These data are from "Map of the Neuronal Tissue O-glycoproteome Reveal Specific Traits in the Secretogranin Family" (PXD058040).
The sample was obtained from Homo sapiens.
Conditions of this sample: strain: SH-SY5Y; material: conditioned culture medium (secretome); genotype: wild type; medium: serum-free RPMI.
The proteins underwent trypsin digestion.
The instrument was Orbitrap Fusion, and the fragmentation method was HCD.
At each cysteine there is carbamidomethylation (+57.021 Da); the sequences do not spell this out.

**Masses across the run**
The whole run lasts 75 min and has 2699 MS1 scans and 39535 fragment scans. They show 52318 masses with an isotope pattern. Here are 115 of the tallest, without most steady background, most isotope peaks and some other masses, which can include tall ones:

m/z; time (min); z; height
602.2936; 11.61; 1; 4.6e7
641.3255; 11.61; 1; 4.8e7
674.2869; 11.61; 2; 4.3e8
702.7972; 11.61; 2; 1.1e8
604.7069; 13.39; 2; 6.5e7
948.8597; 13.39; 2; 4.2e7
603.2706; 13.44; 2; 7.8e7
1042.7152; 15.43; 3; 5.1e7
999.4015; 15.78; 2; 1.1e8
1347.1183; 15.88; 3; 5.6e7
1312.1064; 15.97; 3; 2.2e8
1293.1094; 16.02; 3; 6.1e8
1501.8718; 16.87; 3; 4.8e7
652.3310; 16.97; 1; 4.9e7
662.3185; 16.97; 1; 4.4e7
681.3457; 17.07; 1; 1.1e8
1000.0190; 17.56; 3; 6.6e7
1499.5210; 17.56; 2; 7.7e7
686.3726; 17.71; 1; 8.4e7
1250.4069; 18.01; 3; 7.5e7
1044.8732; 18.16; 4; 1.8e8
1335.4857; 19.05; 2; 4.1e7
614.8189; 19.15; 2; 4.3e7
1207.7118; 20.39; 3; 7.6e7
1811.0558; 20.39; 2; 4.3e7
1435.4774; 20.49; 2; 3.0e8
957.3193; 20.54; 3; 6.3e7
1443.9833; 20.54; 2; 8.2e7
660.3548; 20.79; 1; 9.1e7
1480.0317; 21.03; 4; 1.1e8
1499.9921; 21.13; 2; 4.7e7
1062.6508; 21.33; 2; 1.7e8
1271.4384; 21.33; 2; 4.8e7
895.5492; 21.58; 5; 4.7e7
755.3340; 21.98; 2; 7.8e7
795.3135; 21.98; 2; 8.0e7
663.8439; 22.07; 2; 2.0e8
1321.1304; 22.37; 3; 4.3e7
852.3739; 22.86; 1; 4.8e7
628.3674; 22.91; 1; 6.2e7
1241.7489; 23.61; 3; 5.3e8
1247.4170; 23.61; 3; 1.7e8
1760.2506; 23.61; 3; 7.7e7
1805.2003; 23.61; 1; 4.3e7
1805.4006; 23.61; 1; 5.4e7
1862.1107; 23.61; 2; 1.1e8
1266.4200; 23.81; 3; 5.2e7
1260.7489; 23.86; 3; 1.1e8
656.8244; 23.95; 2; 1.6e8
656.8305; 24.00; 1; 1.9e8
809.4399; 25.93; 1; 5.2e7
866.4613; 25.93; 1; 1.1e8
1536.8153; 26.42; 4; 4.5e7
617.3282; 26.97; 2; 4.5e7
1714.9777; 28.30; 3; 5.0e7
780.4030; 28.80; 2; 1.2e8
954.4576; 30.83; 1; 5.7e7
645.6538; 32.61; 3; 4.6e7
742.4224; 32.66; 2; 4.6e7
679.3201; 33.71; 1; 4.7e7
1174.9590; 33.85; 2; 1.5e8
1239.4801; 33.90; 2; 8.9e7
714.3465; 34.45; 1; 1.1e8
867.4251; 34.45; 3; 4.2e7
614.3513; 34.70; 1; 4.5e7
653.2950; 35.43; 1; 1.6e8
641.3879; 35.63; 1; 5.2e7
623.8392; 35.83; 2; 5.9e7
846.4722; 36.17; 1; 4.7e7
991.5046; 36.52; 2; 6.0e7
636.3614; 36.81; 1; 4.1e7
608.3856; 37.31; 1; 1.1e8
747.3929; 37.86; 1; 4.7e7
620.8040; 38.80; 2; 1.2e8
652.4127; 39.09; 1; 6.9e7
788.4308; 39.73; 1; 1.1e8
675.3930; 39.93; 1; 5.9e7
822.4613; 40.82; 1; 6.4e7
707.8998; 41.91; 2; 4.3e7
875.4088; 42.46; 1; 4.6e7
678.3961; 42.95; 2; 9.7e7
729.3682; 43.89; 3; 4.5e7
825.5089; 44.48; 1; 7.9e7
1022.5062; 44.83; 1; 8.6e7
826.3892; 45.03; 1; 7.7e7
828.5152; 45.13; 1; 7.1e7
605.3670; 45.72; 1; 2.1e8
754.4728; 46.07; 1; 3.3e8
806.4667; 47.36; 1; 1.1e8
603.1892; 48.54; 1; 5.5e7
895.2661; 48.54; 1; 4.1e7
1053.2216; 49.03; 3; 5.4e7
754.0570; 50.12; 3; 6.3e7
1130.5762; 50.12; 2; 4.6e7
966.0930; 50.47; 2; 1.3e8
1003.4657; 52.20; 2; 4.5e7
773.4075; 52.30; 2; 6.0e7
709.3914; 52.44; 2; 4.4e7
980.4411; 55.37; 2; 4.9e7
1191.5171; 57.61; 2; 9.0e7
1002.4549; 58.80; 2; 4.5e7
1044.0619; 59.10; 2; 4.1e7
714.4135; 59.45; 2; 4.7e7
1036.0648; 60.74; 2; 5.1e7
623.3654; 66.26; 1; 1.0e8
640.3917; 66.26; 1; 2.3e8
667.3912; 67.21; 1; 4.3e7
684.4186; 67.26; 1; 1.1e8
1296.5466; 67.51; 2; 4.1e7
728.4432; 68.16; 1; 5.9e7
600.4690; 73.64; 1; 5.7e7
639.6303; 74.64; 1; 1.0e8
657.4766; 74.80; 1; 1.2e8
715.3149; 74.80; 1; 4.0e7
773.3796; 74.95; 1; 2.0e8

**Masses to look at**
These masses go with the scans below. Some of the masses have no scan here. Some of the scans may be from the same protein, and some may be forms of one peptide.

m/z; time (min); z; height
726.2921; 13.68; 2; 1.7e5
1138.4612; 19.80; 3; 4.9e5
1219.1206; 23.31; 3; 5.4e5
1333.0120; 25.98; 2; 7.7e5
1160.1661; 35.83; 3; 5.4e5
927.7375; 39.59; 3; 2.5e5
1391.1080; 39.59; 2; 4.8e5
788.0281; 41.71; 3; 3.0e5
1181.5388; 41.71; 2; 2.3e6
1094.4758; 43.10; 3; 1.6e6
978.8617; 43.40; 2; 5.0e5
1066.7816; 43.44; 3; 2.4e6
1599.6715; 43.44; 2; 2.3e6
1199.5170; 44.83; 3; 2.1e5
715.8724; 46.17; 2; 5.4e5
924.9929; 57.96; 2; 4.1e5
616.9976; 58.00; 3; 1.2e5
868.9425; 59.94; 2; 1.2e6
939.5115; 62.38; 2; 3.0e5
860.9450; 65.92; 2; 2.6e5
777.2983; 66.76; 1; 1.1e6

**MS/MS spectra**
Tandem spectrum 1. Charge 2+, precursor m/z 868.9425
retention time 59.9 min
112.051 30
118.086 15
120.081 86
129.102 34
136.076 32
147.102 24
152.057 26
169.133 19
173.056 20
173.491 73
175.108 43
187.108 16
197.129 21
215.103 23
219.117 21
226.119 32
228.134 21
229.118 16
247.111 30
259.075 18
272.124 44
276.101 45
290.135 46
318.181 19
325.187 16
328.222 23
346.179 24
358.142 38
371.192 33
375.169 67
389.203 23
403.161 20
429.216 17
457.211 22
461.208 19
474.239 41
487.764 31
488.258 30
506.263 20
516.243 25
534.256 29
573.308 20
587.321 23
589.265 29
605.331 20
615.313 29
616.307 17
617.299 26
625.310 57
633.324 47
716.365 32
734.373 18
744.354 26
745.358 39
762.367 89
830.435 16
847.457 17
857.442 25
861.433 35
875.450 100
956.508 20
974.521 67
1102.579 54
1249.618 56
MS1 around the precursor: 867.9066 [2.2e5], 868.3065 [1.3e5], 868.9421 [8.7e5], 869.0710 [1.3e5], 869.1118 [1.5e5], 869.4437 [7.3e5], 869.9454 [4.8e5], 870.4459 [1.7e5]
Peak identities: y1 (118.09); y2 (175.11); y3 (290.14); y4 (389.20); b3 (318.18); b5 (534.26); b6 (633.32); b7 (762.37); b8 (875.45); b9 (974.52); b10 (1102.58); b11 (1249.62); y3-H2O (272.12); y4-H2O (371.19); y6-H2O (617.30); y7-H2O (745.36); b5-H2O (516.24); b6-H2O (615.31); b7-H2O (744.35); b8-H2O (857.44); b9-H2O (956.51); a5 (506.26); a6 (605.33); a7 (734.37); a8 (847.46); internal DG (173.06); internal VD-CO (187.11); internal VD (215.10); internal M[Oxidation]V-CO (219.12); internal VQ (228.13); internal EV (229.12); internal M[Oxidation]V (247.11); internal QM[Oxidation] (276.10); internal M[Oxidation]VV (346.18); internal VQM[Oxidation] (375.17); internal M[Oxidation]VVD (461.21); internal VQM[Oxidation]V (474.24); imm. F (120.08)
Suggested sequence: LGFSEVELVQM[Oxidation]VVDGV - firm, 99%

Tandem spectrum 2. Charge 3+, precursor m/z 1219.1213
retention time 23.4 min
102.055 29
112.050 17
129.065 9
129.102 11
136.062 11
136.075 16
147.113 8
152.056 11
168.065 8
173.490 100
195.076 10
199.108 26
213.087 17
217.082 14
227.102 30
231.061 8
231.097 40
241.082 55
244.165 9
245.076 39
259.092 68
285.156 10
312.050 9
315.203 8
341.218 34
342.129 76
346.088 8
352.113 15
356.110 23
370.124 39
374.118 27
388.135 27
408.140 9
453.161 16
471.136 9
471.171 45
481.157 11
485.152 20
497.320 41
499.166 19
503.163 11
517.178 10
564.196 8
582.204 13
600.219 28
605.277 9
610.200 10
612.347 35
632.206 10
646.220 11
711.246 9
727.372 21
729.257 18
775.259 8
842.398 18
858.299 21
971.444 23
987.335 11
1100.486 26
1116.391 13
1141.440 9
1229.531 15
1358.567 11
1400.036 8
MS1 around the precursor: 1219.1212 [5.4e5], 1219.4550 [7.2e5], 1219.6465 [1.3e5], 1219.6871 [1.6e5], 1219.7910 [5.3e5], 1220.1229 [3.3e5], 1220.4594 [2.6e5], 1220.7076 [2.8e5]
Peak identities: y1 (147.11); y2 (244.17); y3 (341.22); y4 (497.32); y5 (612.35); y6 (727.37); y7 (842.40); y8 (971.44); y9 (1100.49); y10 (1229.53); y11 (1358.57); y18++ (1141.44); b2 (259.09); b5 (600.22); b6 (729.26); b7 (858.30); b8 (987.34); b9 (1116.39); y1-H2O (129.10); b2-H2O (241.08); b5-H2O (582.20); b6-H2O (711.25); a1 (102.06); a2 (231.10); internal EP-CO (199.11); internal ED-CO (217.08); internal EP (227.10); internal DD (231.06); internal ED (245.08); internal PED (342.13); internal DDD (346.09); internal EDE-H2O (356.11); internal EEE-H2O (370.12); internal EDE (374.12); internal EEE (388.14); internal EYD (408.14); internal EPED (471.17); internal EDEE (503.16); internal EEEE (517.18); imm. Y (136.08)
Suggested sequence: EEPEDEEEEEEEEEYDEEEEEEDDDRPPK - good, 90% / EEEPDEEEEEEEEEYDEEEEEEDDDRPPK - speculative, 5%

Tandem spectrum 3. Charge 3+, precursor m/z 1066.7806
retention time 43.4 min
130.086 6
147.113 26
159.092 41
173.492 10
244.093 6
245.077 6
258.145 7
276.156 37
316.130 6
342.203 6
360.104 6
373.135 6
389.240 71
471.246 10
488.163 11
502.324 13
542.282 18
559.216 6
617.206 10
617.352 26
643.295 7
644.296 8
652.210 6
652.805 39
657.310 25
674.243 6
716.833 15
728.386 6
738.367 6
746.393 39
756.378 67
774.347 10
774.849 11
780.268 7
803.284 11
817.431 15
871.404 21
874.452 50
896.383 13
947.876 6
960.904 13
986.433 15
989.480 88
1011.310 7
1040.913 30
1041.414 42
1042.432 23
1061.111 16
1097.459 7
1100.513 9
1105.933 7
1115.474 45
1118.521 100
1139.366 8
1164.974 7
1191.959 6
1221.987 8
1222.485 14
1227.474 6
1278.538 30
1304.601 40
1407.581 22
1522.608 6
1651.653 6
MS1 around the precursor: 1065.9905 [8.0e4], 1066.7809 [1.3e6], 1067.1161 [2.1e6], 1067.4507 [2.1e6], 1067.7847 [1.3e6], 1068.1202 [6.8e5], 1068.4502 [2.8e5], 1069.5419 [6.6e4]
Peak identities: y1 (147.11); y2 (276.16); y3 (389.24); y4 (502.32); y5 (617.35); y6 (746.39); y7 (817.43); y8 (874.45); y9 (989.48); y10 (1118.52); y11 (1304.60); y11++ (652.81); y12++ (716.83); y13++ (774.35); y15++ (896.38); y16++ (960.90); y17++ (1042.43); y20++ (1221.99); b3 (342.20); b4 (471.25); b5 (542.28); b6 (657.31); b7 (756.38); b8 (871.40); b9 (986.43); b10 (1115.47); b11 (1278.54); b12 (1407.58); b13 (1522.61); b14 (1651.65); y1-NH3 (130.09); y2-H2O (258.15); y6-H2O (728.39); y10-H2O (1100.51); y11-NH3++ (644.30); b7-H2O (738.37); b10-H2O (1097.46); precursor-NH3+++ (1061.11); internal DQ (244.09); internal DE (245.08); internal WE (316.13); internal DDE (360.10); internal EDQ (373.14); internal DEDQ (488.16); internal EDQW (559.22); imm. W (159.09); y13++ M+1 (774.85); y20++ M+1 (1222.49)
Suggested sequence: ILDEADVDDEYEDEDQWEDGAEDILEK - firm, 99%

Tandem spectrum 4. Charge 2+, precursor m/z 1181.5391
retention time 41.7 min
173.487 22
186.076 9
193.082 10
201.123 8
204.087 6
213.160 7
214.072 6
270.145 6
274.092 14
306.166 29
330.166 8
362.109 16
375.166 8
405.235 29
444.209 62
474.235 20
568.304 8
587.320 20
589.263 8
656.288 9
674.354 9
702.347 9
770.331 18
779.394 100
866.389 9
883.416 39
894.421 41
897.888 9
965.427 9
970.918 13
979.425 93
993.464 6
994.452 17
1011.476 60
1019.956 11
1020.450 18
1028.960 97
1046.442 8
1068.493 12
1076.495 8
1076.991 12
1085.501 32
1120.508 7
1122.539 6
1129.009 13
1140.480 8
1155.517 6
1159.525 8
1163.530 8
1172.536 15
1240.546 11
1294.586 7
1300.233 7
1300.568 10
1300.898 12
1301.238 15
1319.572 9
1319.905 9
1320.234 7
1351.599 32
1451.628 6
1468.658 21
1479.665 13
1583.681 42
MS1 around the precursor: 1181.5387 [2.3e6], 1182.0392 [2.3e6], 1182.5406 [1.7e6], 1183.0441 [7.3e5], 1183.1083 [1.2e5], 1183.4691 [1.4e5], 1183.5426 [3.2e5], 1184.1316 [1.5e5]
Peak identities: y2 (193.08); y3 (306.17); y4 (405.24); y5 (568.30); y7 (779.39); y8 (894.42); y10 (1122.54); y12 (1294.59); y13 (1351.60); y14 (1479.67); b3 (330.17); b4 (444.21); b6 (656.29); b7 (770.33); b8 (883.42); b9 (1011.48); b10 (1068.49); b12 (1240.55); b14 (1468.66); b15 (1583.68); b8-NH3 (866.39); b9-H2O (993.46); b9-NH3 (994.45); b14-NH3 (1451.63); precursor-H2O++ (1172.54); internal LS (201.12); internal VL (213.16); internal PNY (375.17); internal PNYV (474.24); internal PNYVL (587.32); internal PNYVLS (674.35)
Suggested sequence: TDLNPDNLQGGDDLDPNYVLSS - firm, 99%

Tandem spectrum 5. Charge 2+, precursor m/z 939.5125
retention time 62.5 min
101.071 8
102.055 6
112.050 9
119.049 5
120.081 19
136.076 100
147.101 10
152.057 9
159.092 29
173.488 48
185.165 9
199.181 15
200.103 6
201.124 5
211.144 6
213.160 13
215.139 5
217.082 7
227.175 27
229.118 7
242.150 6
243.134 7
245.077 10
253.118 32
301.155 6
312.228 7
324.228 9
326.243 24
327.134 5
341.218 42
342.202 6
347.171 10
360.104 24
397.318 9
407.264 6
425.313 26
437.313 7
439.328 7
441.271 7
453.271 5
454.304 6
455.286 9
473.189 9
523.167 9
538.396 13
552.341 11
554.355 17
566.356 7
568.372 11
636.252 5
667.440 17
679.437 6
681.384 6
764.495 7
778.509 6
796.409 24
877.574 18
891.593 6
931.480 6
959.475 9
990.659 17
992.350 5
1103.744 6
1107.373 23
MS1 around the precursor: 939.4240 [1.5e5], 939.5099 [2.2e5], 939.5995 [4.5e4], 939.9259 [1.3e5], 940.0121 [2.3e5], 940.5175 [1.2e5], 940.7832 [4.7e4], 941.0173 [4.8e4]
Peak identities: y2 (253.12); b2 (227.18); b3 (326.24); b4 (425.31); b5 (538.40); b6 (667.44); b7 (764.50); b8 (877.57); b9 (990.66); b10 (1103.74); a2 (199.18); a4 (397.32); internal LVV (312.23); internal PLL (324.23); internal VIE (342.20); internal DED (360.10); internal PLLI (437.31); internal VVIE (441.27); internal IEPL (453.27); internal LLID (455.29); internal IDED (473.19); internal DEDY (523.17); internal PLLID (552.34); internal PLLIDE (681.38); imm. E (102.06); imm. Y (136.08)
Suggested sequence: ILVVIEPLLIDEDYYA - firm, 99%

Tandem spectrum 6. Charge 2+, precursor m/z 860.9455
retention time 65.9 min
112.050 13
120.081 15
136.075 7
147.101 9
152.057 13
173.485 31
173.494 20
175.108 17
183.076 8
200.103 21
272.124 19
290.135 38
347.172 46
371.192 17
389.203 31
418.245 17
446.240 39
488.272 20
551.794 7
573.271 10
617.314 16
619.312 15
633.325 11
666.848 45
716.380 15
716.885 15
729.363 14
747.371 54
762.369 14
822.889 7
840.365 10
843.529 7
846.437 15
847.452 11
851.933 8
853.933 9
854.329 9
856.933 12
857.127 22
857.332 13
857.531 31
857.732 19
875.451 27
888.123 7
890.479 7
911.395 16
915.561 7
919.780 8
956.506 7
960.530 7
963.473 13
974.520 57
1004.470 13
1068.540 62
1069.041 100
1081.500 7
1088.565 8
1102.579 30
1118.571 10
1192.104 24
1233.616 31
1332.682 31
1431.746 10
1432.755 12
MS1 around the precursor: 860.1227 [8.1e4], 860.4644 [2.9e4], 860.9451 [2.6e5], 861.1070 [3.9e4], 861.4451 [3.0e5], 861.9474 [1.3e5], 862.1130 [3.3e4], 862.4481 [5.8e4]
Against scan 1, the neutral mass is about 15.99 Da lighter. Recurring here: that scan's b6, b7, b8, b9, b10, y2, y3 and y4. Moved by the same mass: that scan's b11 to 1233.62.
Peak identities: y2 (175.11); y3 (290.14); y4 (389.20); y5 (488.27); y6 (619.31); y7 (747.37); y8 (846.44); y10 (1088.57); b6 (633.33); b7 (762.37); b8 (875.45); b9 (974.52); b10 (1102.58); b11 (1233.62); b12 (1332.68); b13 (1431.75); y3-H2O (272.12); y4-H2O (371.19); y7-H2O (729.36); b9-H2O (956.51); a8 (847.45); precursor-H2O++ (851.93); imm. F (120.08); b13 M+1 (1432.76)
Suggested sequence: LGFSEVELVQMVVDGV - firm, 99%

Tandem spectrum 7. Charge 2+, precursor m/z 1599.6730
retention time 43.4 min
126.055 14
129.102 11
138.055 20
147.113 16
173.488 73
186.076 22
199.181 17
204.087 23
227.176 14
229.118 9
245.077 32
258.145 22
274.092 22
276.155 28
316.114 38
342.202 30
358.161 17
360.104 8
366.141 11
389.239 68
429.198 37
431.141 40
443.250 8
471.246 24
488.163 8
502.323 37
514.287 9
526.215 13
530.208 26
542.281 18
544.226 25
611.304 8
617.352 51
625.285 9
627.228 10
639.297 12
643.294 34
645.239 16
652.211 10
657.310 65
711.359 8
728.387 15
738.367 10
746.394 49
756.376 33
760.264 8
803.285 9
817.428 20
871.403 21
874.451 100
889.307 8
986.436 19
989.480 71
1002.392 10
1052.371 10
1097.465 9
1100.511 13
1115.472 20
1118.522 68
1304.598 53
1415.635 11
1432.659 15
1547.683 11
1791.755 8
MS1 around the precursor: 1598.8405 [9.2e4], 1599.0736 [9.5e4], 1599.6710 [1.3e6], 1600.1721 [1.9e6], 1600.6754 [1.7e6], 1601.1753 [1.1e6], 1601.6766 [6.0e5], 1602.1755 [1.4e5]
Same neutral mass as scan 3, in a different charge state and at about the same time. The peaks in common include scan 3's y4, y5, y6, y7, y8, y9, y10 and y11.
Peak identities: y1 (147.11); y2 (276.16); y3 (389.24); y4 (502.32); y5 (617.35); y6 (746.39); y7 (817.43); y8 (874.45); y9 (989.48); y10 (1118.52); y11 (1304.60); y12 (1432.66); y13 (1547.68); y15 (1791.76); b2 (227.18); b3 (342.20); b4 (471.25); b5 (542.28); b6 (657.31); b7 (756.38); b8 (871.40); b9 (986.44); b10 (1115.47); y1-H2O (129.10); y2-H2O (258.15); y6-H2O (728.39); y10-H2O (1100.51); y12-NH3 (1415.64); b6-H2O (639.30); b7-H2O (738.37); b10-H2O (1097.47); a2 (199.18); a4 (443.25); a5 (514.29); internal LD (229.12); internal DE (245.08); internal DEA (316.11); internal LDE (358.16); internal DDE (360.10); internal LDEA (429.20); internal DEAD (431.14); internal DEDQ (488.16)
Suggested sequence: ILDEADVDDEYEDEDQWEDGAEDILEK - firm, 99%

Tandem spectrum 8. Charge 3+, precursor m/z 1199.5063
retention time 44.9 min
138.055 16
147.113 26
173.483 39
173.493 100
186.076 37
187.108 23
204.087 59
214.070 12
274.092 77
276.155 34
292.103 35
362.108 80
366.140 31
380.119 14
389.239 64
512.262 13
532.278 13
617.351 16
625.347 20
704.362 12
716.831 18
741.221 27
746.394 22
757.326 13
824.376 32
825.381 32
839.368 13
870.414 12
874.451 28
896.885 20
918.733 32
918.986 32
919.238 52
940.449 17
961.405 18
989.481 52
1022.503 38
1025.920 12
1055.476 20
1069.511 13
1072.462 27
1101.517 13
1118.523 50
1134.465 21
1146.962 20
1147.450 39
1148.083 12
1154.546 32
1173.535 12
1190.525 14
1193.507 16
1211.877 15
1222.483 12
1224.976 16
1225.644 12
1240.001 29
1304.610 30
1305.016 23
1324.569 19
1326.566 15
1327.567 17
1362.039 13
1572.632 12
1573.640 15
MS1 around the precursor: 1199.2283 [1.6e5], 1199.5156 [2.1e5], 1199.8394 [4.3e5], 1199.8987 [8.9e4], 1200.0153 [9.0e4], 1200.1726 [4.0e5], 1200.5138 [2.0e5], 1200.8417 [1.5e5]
Compared with scan 7, this peptide measures about 398.17 Da heavier. The peaks in common include scan 7's y2, y3, y5, y6, y8, y9, y10 and y11. Shifted by that mass: scan 7's b2 to 625.35 (b6 here), b5 to 940.45 (b9 here), b6 to 1055.48 (b10 here), b7 to 1154.55 (b11 here).
Peak identities: y1 (147.11); y2 (276.16); y3 (389.24); y5 (617.35); y6 (746.39); y8 (874.45); y9 (989.48); y10 (1118.52); y11 (1304.61); y12++ (716.83); b5 (512.26); b6 (625.35); b9 (940.45); b10 (1055.48); b11 (1154.55); b14++ (757.33); b20++ (1146.96); b21++ (1240.00); b23++ (1362.04); precursor-H2O+++ (1193.51)
Suggested sequence: HGGFILDEADVDDEYEDEDQWEDGAEDILEK - firm, 99%

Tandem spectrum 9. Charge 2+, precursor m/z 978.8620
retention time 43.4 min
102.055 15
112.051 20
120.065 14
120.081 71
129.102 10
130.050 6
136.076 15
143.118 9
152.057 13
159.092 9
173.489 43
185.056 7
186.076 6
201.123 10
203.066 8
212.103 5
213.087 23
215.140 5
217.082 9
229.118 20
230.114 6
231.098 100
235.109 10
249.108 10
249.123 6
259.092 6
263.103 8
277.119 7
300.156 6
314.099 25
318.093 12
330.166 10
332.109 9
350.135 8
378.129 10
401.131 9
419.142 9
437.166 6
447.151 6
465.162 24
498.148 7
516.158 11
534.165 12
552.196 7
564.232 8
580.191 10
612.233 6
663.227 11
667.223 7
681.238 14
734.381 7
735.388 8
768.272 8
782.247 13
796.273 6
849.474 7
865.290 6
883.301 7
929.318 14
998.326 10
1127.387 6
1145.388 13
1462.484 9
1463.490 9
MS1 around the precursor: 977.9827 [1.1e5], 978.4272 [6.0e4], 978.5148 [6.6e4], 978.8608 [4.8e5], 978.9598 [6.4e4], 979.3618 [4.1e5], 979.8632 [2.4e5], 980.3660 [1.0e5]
Peak identities: y1 (120.07); y2 (249.11); b2 (203.07); b3 (332.11); b4 (419.14); b5 (534.17); b6 (681.24); b7 (768.27); b8 (883.30); b9 (998.33); b10 (1145.39); b13 (1462.48); y1-H2O (102.06); y2-H2O (231.10); y3-H2O (330.17); b2-H2O (185.06); b3-H2O (314.10); b4-H2O (401.13); b5-H2O (516.16); b6-H2O (663.23); b8-H2O (865.29); b10-H2O (1127.39); internal VE-CO (201.12); internal SE (217.08); internal VE (229.12); internal FS (235.11); internal DF (263.10); internal SDD (318.09); internal SDF (350.14); internal DDF (378.13); internal SDFS (437.17); internal DFSD (465.16); imm. F (120.08); b13 M+1 (1463.49)
Suggested sequence: DSESDFSDDFSDDFVET - firm, 99%

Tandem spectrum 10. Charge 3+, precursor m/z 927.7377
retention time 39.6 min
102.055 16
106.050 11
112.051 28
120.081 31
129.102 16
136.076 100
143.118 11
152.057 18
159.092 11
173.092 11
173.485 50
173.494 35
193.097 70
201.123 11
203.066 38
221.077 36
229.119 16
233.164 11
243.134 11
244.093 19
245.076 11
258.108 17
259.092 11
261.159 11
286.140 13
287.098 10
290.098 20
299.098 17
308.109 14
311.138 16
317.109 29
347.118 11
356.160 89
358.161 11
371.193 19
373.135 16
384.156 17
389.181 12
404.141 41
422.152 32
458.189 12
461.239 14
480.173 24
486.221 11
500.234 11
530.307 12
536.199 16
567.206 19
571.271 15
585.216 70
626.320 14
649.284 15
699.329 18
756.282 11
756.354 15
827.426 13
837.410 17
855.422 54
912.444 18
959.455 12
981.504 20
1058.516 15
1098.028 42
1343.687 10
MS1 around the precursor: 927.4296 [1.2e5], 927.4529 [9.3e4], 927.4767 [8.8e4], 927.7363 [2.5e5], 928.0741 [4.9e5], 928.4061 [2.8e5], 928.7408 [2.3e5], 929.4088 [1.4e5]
Peak identities: y1 (106.05); y2 (221.08); y3 (308.11); y5 (422.15); y6 (585.22); b4 (371.19); b5 (500.23); b6 (571.27); b7 (699.33); b8 (756.35); b9 (855.42); b10 (912.44); y2-H2O (203.07); y3-H2O (290.10); y4-H2O (347.12); y5-H2O (404.14); y6-H2O (567.21); b9-H2O (837.41); a9 (827.43); internal GLD (286.14); internal GGSD (317.11); internal LDE (358.16); internal DQE (373.14); internal GYY (384.16); internal DQEI (486.22); internal YDQE (536.20); imm. E (102.06); imm. Y (136.08)
Suggested sequence: AALDEAQGVGLDSTGYYDQEIYGGSDS - good, 90%

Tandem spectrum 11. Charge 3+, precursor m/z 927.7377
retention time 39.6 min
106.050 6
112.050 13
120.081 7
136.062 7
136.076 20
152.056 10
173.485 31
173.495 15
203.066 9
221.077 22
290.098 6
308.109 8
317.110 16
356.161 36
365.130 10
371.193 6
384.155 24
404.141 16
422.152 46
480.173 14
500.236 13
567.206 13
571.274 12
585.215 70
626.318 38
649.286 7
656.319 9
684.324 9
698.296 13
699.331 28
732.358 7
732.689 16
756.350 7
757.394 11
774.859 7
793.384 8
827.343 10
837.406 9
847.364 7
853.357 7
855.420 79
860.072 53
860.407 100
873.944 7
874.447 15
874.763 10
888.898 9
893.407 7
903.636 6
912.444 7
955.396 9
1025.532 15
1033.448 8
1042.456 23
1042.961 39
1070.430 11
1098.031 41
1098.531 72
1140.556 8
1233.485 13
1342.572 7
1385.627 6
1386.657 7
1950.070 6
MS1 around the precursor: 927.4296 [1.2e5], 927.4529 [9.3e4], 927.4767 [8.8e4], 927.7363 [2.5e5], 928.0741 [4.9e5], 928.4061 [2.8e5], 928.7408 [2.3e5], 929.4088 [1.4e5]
The same precursor as scan 10 and at about the same time. Shared peaks include that scan's b8, b9, b10, y1, y2, y3, y5 and y6.
Peak identities: y1 (106.05); y2 (221.08); y3 (308.11); y4 (365.13); y5 (422.15); y6 (585.22); y7 (698.30); y8 (827.34); y9 (955.40); y10 (1070.43); y11 (1233.49); b4 (371.19); b5 (500.24); b6 (571.27); b7 (699.33); b8 (756.35); b9 (855.42); b10 (912.44); b11 (1025.53); b12 (1140.56); y2-H2O (203.07); y3-H2O (290.10); y5-H2O (404.14); y6-H2O (567.21); b9-H2O (837.41); internal GGSD (317.11); internal GYY (384.16); imm. Y (136.08)
Suggested sequence: AALDEAQGVGLDSTGYYDQEIYGGSDS - firm, 99%

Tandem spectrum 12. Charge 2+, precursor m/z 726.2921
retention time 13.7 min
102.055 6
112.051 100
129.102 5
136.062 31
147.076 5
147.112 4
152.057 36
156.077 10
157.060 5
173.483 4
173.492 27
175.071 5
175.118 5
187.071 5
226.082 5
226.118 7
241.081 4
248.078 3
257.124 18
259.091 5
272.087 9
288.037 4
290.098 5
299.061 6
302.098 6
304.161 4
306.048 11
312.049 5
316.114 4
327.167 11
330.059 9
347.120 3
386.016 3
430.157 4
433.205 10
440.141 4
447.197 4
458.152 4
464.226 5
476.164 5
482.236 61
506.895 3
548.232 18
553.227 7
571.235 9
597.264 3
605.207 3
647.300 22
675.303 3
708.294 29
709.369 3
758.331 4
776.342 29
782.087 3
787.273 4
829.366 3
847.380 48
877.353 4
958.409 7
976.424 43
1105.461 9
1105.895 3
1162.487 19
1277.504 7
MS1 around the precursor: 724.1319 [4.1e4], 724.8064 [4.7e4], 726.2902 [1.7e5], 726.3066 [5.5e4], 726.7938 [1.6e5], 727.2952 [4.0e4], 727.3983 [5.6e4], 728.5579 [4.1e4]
Peak identities: y1 (175.12); y2 (304.16); y3 (433.21); y4 (548.23); y5 (647.30); y6 (776.34); y7 (847.38); y8 (976.42); y9 (1105.46); y10 (1162.49); y11 (1277.50); b2 (175.07); b3 (290.10); b4 (347.12); b5 (476.16); b6 (605.21); y6-H2O (758.33); y7-H2O (829.37); y8-H2O (958.41); b2-H2O (157.06); b3-H2O (272.09); b5-H2O (458.15); b8-H2O (787.27); a2 (147.08); internal DGE (302.10); internal GEE (316.11); imm. E (102.06)
Suggested sequence: SSDGEEAEVDEER - firm, 99%

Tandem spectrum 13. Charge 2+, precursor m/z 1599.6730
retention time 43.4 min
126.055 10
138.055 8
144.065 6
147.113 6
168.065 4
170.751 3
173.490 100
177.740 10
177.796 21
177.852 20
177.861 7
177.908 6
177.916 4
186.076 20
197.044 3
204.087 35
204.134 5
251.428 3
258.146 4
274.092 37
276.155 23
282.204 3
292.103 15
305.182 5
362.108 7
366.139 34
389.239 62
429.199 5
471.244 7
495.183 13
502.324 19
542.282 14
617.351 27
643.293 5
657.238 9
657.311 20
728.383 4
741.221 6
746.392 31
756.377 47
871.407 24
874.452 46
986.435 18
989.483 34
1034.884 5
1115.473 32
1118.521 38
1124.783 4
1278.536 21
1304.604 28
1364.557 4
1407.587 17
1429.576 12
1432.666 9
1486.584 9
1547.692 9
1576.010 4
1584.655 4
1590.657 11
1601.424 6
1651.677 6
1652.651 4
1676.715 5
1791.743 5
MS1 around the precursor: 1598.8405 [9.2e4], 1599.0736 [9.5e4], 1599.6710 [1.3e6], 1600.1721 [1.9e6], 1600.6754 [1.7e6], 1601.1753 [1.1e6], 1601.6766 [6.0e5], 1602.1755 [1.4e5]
Same precursor as scan 7 and at about the same time. The peaks in common include that scan's y6, y8, y9, y10, y11, y12, y13 and y15.
Peak identities: y1 (147.11); y2 (276.16); y3 (389.24); y4 (502.32); y5 (617.35); y6 (746.39); y8 (874.45); y9 (989.48); y10 (1118.52); y11 (1304.60); y12 (1432.67); y13 (1547.69); y14 (1676.72); y15 (1791.74); y23++ (1364.56); y25++ (1486.58); b4 (471.24); b5 (542.28); b6 (657.31); b7 (756.38); b8 (871.41); b9 (986.44); b10 (1115.47); b11 (1278.54); b12 (1407.59); y2-H2O (258.15); y6-H2O (728.38); precursor-H2O++ (1590.66); internal LDEA (429.20)
Suggested sequence: ILDEADVDDEYEDEDQWEDGAEDILEK - firm, 99%

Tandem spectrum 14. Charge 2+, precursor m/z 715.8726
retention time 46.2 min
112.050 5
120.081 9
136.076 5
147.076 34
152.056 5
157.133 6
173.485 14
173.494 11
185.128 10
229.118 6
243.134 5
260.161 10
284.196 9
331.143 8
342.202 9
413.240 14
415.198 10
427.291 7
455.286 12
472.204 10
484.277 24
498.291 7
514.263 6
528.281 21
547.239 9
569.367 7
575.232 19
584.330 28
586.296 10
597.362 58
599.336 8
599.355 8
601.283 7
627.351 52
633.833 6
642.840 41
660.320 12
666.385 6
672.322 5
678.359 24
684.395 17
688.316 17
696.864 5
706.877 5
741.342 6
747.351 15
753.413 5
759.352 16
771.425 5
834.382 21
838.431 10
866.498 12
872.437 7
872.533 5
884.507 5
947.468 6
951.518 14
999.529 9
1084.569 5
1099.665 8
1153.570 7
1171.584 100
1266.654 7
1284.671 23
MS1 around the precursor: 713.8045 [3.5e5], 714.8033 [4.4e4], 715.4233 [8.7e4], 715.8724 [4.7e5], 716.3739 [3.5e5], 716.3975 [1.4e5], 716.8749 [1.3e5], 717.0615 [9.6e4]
Peak identities: y2 (147.08); y3 (260.16); y6 (547.24); y7 (660.32); y8 (747.35); y9 (834.38); y10 (947.47); b2 (185.13); b3 (284.20); b4 (413.24); b5 (484.28); b6 (597.36); b7 (684.40); b8 (771.43); b9 (884.51); b10 (999.53); b12 (1171.58); b13 (1284.67); b7-H2O (666.39); b8-H2O (753.41); b9-H2O (866.50); b12-H2O (1153.57); b13-H2O (1266.65); a2 (157.13); a6 (569.37); internal VE (229.12)
Suggested sequence: LAVEALSSLDGDLAG - firm, 99%

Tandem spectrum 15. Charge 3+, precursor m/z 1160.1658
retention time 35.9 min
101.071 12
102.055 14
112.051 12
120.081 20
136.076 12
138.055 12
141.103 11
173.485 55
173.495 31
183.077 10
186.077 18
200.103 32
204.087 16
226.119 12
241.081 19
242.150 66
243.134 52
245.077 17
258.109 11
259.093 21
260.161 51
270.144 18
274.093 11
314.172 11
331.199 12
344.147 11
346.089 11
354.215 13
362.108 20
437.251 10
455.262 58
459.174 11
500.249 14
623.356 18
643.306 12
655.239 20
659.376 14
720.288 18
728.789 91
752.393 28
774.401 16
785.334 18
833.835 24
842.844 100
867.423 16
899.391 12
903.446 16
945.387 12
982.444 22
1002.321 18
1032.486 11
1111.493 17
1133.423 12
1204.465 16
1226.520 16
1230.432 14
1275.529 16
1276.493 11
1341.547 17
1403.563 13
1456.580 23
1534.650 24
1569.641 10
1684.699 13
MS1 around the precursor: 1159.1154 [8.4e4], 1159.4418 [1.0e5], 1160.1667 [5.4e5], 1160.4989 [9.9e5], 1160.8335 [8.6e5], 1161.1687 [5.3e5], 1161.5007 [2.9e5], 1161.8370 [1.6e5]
Peak identities: nothing assigned
Suggested sequence: not identified

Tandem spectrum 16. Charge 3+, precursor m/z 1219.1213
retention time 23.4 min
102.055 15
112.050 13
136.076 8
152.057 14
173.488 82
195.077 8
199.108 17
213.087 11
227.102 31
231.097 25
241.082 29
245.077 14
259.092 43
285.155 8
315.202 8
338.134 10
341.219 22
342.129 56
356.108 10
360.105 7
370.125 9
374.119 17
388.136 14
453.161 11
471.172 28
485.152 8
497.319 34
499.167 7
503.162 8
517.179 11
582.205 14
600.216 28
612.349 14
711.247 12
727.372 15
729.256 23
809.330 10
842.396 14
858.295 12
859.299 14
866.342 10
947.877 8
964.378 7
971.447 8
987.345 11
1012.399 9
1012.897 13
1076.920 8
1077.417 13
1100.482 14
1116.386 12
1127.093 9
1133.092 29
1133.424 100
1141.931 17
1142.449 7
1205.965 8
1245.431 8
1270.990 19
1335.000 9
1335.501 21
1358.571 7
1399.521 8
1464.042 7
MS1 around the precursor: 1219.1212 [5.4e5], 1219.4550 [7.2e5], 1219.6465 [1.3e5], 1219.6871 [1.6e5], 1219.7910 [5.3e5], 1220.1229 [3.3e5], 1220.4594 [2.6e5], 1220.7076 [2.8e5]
Same precursor as scan 2 and at about the same time. Recurring here: scan 2's y3, y4, y5, y6, y7, y8, y9 and y11.
Peak identities: y3 (341.22); y4 (497.32); y5 (612.35); y6 (727.37); y7 (842.40); y8 (971.45); y9 (1100.48); y11 (1358.57); y14++ (866.34); y15++ (947.88); y16++ (1012.40); y17++ (1076.92); y19++ (1205.97); y21++ (1335.00); y22++ (1399.52); y23++ (1464.04); y27+++ (1133.09); b2 (259.09); b5 (600.22); b6 (729.26); b7 (858.30); b8 (987.35); b9 (1116.39); b10 (1245.43); b2-H2O (241.08); b3-H2O (338.13); b5-H2O (582.21); b6-H2O (711.25); a1 (102.06); a2 (231.10); internal EP-CO (199.11); internal EP (227.10); internal ED (245.08); internal PED (342.13); internal EDE-H2O (356.11); internal EDD (360.11); internal EEE-H2O (370.13); internal EDE (374.12); internal EEE (388.14); internal EPED (471.17); internal EDEE (503.16); internal EEEE (517.18); imm. Y (136.08); y16++ M+1 (1012.90); y17++ M+1 (1077.42); y27+++ M+1 (1133.42); y21++ M+1 (1335.50)
Suggested sequence: EEPEDEEEEEEEEEYDEEEEEEDDDRPPK - firm, 98%

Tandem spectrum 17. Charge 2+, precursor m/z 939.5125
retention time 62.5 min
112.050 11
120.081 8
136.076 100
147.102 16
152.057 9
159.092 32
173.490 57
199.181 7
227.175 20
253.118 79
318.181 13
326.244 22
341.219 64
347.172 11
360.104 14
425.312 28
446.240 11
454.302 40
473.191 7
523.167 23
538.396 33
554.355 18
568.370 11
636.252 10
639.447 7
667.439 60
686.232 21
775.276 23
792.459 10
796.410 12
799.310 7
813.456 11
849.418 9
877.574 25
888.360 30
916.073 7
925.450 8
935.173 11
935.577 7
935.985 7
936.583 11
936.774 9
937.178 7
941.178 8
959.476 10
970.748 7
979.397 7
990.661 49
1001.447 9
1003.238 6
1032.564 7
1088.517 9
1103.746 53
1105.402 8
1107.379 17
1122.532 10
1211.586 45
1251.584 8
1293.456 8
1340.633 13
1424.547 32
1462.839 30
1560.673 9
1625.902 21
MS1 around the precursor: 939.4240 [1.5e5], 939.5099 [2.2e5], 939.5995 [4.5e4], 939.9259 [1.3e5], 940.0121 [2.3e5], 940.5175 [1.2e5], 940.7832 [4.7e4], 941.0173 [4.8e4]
Same precursor as scan 5 and at about the same time. Shared peaks include scan 5's b3, b4, b5, b6, b8, b9, b10 and y2.
Peak identities: y2 (253.12); y6 (775.28); y7 (888.36); y8 (1001.45); y10 (1211.59); y11 (1340.63); b2 (227.18); b3 (326.24); b4 (425.31); b5 (538.40); b6 (667.44); b8 (877.57); b9 (990.66); b10 (1103.75); b13 (1462.84); b14 (1625.90); a2 (199.18); a6 (639.45); internal DED (360.10); internal IDED (473.19); internal DEDY (523.17); imm. Y (136.08)
Suggested sequence: ILVVIEPLLIDEDYYA - firm, 99%

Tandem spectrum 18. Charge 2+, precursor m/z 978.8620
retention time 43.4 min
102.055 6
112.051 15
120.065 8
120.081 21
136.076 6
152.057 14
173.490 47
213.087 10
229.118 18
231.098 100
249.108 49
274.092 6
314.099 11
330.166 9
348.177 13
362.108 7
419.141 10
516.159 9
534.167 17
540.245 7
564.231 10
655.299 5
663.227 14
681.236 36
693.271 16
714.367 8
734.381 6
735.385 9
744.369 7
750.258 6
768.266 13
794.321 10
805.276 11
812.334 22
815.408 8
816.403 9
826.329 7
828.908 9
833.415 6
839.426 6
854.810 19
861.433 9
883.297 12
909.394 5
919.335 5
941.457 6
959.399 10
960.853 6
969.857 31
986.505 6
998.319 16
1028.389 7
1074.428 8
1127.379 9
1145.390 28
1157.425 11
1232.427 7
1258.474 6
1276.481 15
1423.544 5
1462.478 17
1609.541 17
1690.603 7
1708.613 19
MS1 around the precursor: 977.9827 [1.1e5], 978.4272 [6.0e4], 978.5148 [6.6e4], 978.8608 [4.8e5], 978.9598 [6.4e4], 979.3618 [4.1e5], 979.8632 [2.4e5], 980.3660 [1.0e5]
The same precursor as scan 9 and at about the same time. Recurring here: scan 9's b6, b7, b8, b9, b10, b13, y1 and y2.
Peak identities: y1 (120.07); y2 (249.11); y3 (348.18); y7 (812.33); y8 (959.40); y9 (1074.43); y11 (1276.48); y12 (1423.54); b4 (419.14); b5 (534.17); b6 (681.24); b7 (768.27); b8 (883.30); b9 (998.32); b10 (1145.39); b11 (1232.43); b13 (1462.48); b14 (1609.54); b15 (1708.61); y1-H2O (102.06); y2-H2O (231.10); y3-H2O (330.17); y7-H2O (794.32); y11-H2O (1258.47); b3-H2O (314.10); b5-H2O (516.16); b6-H2O (663.23); b7-H2O (750.26); b10-H2O (1127.38); b15-H2O (1690.60); precursor-H2O++ (969.86); internal VE (229.12); imm. F (120.08)
Suggested sequence: DSESDFSDDFSDDFVET - firm, 99%

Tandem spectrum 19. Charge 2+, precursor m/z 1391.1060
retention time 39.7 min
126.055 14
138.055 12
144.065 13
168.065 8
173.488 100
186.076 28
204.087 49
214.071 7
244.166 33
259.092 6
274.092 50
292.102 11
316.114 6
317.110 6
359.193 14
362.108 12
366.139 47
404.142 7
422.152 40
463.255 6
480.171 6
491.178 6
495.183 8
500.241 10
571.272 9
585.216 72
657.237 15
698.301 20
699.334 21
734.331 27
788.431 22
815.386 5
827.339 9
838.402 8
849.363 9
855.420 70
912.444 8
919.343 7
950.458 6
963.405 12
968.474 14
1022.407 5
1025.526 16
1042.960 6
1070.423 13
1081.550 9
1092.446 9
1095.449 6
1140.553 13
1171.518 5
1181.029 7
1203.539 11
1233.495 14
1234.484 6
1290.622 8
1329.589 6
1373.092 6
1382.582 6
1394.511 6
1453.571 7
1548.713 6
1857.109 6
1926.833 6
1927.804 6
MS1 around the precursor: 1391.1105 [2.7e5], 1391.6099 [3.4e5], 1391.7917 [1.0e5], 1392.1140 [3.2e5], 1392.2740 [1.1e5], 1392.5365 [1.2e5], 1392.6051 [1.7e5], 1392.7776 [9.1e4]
Same neutral mass as scan 10, in a different charge state and at about the same time. The peaks in common include scan 10's b5, b6, b7, b9, b10, y5 and y6.
Peak identities: y5 (422.15); y6 (585.22); y7 (698.30); y8 (827.34); y10 (1070.42); y11 (1233.50); y13 (1453.57); b5 (500.24); b6 (571.27); b7 (699.33); b9 (855.42); b10 (912.44); b11 (1025.53); b12 (1140.55); b16 (1548.71); y5-H2O (404.14); b9-NH3 (838.40); precursor-NH3++ (1382.58); internal DEA (316.11); internal GGSD (317.11)
Suggested sequence: AALDEAQGVGLDSTGYYDQEIYGGSDS - firm, 99%

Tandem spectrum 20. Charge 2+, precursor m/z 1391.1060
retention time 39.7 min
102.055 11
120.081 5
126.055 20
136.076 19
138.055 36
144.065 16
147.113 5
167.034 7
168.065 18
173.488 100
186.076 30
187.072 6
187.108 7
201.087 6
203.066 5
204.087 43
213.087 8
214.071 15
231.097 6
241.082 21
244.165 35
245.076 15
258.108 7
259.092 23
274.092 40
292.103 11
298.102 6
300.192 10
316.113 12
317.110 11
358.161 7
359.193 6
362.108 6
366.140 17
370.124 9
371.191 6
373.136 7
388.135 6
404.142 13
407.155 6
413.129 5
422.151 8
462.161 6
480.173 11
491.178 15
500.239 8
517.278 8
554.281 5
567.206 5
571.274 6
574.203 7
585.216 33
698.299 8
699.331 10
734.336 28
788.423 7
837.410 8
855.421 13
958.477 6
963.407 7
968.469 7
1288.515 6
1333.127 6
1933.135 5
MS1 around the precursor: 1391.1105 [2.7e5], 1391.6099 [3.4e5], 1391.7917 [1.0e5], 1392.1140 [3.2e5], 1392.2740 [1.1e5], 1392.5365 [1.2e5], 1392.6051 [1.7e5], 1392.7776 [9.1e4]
The same precursor as scan 19 and at about the same time. Shared peaks include that scan's b5, b6, b7, b9, y5, y6 and y7.
Peak identities: y5 (422.15); y6 (585.22); y7 (698.30); b4 (371.19); b5 (500.24); b6 (571.27); b7 (699.33); b9 (855.42); y2-H2O (203.07); y5-H2O (404.14); y6-H2O (567.21); b9-H2O (837.41); imm. E (102.06); imm. Y (136.08)
Suggested sequence: AALDEAQGVGLDSTGYYDQEIYGGSDS - good, 90%

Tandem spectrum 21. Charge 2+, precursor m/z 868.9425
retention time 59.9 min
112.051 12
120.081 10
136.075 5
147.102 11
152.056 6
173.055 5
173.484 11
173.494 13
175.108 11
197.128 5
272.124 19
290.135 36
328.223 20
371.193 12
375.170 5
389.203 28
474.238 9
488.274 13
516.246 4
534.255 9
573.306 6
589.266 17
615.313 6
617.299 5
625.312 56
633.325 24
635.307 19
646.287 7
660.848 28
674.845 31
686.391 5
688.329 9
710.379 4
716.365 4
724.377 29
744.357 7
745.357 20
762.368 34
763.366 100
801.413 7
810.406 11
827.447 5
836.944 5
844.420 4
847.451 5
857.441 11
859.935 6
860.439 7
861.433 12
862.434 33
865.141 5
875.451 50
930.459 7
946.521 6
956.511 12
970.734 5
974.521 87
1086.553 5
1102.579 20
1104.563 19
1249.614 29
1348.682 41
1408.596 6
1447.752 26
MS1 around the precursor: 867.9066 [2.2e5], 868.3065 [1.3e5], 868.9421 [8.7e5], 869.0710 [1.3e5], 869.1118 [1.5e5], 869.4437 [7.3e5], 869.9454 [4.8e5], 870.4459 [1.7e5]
The same precursor as scan 1 and at about the same time. Shared peaks include that scan's b7, b8, b9, b10, b11, y2, y3 and y4.
Peak identities: y2 (175.11); y3 (290.14); y4 (389.20); y5 (488.27); y6 (635.31); y7 (763.37); y8 (862.43); y10 (1104.56); b5 (534.26); b6 (633.33); b7 (762.37); b8 (875.45); b9 (974.52); b10 (1102.58); b11 (1249.61); b12 (1348.68); b13 (1447.75); y3-H2O (272.12); y4-H2O (371.19); y6-H2O (617.30); y7-H2O (745.36); y8-H2O (844.42); y10-H2O (1086.55); b5-H2O (516.25); b6-H2O (615.31); b7-H2O (744.36); b8-H2O (857.44); b9-H2O (956.51); a8 (847.45); a9 (946.52); precursor-CH4SO++ (836.94); precursor-H2O++ (859.94); internal DG (173.06); internal VQM[Oxidation] (375.17); internal VQM[Oxidation]V (474.24); imm. F (120.08); precursor-H2O++ M+1 (860.44)
Suggested sequence: LGFSEVELVQM[Oxidation]VVDGV - firm, 99%

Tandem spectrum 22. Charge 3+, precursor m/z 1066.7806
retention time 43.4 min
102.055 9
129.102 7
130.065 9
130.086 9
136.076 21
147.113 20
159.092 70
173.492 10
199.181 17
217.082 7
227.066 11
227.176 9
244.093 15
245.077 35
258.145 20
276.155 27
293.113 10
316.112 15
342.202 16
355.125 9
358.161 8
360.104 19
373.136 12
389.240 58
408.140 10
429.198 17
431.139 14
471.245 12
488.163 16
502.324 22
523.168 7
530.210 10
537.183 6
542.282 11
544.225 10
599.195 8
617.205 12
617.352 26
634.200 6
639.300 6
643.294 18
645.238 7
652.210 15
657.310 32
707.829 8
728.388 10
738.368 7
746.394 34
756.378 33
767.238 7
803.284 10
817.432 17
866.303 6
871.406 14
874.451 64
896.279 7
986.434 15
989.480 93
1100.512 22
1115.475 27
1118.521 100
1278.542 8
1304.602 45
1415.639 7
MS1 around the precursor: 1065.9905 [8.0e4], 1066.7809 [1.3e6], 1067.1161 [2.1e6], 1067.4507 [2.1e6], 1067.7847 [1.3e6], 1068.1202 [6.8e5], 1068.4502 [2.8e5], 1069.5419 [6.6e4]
The same precursor as scan 3 and at about the same time. Shared peaks include that scan's y4, y5, y6, y7, y8, y9, y10 and y11.
Peak identities: y1 (147.11); y2 (276.16); y3 (389.24); y4 (502.32); y5 (617.35); y6 (746.39); y7 (817.43); y8 (874.45); y9 (989.48); y10 (1118.52); y11 (1304.60); b2 (227.18); b3 (342.20); b4 (471.25); b5 (542.28); b6 (657.31); b7 (756.38); b8 (871.41); b9 (986.43); b10 (1115.48); b11 (1278.54); y1-H2O (129.10); y1-NH3 (130.09); y2-H2O (258.15); y6-H2O (728.39); y10-H2O (1100.51); y12-NH3 (1415.64); y12-H2O++ (707.83); b6-H2O (639.30); b7-H2O (738.37); a2 (199.18); internal DE-CO (217.08); internal DE-H2O (227.07); internal DQ (244.09); internal DE (245.08); internal EY (293.11); internal DEA (316.11); internal EDQ-H2O (355.13); internal LDE (358.16); internal DDE (360.10); internal EDQ (373.14); internal DEY (408.14); internal LDEA (429.20); internal DEAD (431.14); internal DEDQ (488.16); internal DDEY (523.17); internal DEYE (537.18); imm. E (102.06); imm. Y (136.08); imm. W (159.09)
Suggested sequence: ILDEADVDDEYEDEDQWEDGAEDILEK - firm, 99%

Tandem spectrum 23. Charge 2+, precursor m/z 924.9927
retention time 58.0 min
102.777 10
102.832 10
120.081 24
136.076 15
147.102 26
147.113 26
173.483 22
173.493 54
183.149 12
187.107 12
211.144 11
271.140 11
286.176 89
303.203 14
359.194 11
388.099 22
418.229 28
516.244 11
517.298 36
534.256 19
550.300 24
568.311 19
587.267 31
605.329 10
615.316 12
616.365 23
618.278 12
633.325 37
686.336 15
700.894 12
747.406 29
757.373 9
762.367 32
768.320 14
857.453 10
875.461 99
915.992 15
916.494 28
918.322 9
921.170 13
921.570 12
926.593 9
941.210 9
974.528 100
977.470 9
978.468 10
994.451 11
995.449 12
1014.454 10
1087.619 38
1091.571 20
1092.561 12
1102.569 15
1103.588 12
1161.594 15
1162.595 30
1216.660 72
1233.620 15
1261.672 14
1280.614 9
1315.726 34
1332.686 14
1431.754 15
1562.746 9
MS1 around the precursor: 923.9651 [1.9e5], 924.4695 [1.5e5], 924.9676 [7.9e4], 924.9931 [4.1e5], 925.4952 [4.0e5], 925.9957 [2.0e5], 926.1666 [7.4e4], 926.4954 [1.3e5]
Against scan 6, this peptide measures about 128.09 Da heavier. Recurring here: scan 6's b6, b7, b9, b10, b11, b12 and b13. Shifted by that mass: that scan's y2 to 303.20 (y3 here), y3 to 418.23 (y4 here), y4 to 517.30 (y5 here), y5 to 616.37 (y6 here), y6 to 747.41 (y7 here).
Peak identities: y1 (147.11); y3 (303.20); y4 (418.23); y5 (517.30); y6 (616.37); y7 (747.41); y10 (1087.62); y11 (1216.66); y12 (1315.73); b5 (534.26); b6 (633.33); b7 (762.37); b9 (974.53); b10 (1102.57); b11 (1233.62); b12 (1332.69); b13 (1431.75); y3-NH3 (286.18); b5-H2O (516.24); b6-H2O (615.32); a6 (605.33); precursor-H2O++ (915.99); imm. F (120.08); precursor-H2O++ M+1 (916.49)
Suggested sequence: LGFSEVELVQMVVDGVK - firm, 99%

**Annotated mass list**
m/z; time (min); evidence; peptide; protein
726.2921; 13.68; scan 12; SSDGEEAEVDEER; SUPT5H
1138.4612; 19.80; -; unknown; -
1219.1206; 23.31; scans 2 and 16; EEPEDEEEEEEEEEYDEEEEEEDDDRPPK; SUPT5H
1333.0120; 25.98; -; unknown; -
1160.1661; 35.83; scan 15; unknown; -
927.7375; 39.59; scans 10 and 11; AALDEAQGVGLDSTGYYDQEIYGGSDS; SF3B1
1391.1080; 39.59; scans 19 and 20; AALDEAQGVGLDSTGYYDQEIYGGSDS; SF3B1
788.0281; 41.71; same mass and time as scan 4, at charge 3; TDLNPDNLQGGDDLDPNYVLSS; CKB
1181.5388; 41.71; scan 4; TDLNPDNLQGGDDLDPNYVLSS; CKB
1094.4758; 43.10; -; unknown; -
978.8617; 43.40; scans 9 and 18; DSESDFSDDFSDDFVET; RSF1
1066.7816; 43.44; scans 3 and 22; ILDEADVDDEYEDEDQWEDGAEDILEK; SUPT5H
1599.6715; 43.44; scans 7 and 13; ILDEADVDDEYEDEDQWEDGAEDILEK; SUPT5H
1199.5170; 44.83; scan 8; HGGFILDEADVDDEYEDEDQWEDGAEDILEK; SUPT5H
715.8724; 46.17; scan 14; LAVEALSSLDGDLAG; CKB
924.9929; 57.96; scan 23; LGFSEVELVQMVVDGVK; CKB
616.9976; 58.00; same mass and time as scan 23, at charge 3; LGFSEVELVQMVVDGVK; CKB
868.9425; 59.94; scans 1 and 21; LGFSEVELVQM[Oxidation]VVDGV; CKB
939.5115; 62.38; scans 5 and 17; ILVVIEPLLIDEDYYA; SF3B1
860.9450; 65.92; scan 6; LGFSEVELVQMVVDGV; CKB
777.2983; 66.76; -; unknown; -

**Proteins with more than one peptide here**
- Scans 1, 4, 6, 14, 21 and 23: 4 peptides of Creatine kinase B-type (CKB, P12277). These scans cover residues 108-129, 157-171 and 342-358 of its 381 residues.
- Scans 2, 3, 7, 8, 12, 13, 16 and 22: 4 peptides of Transcription elongation factor SPT5 (SUPT5H, O00267). These scans cover residues 18-30, 40-68 and 72-102 of its 1087 residues.
- Scans 5, 10, 11, 17, 19 and 20: 2 peptides of Splicing factor 3B subunit 1 (SF3B1, O75533). These scans cover residues 23-49 and 574-589 of its 1304 residues.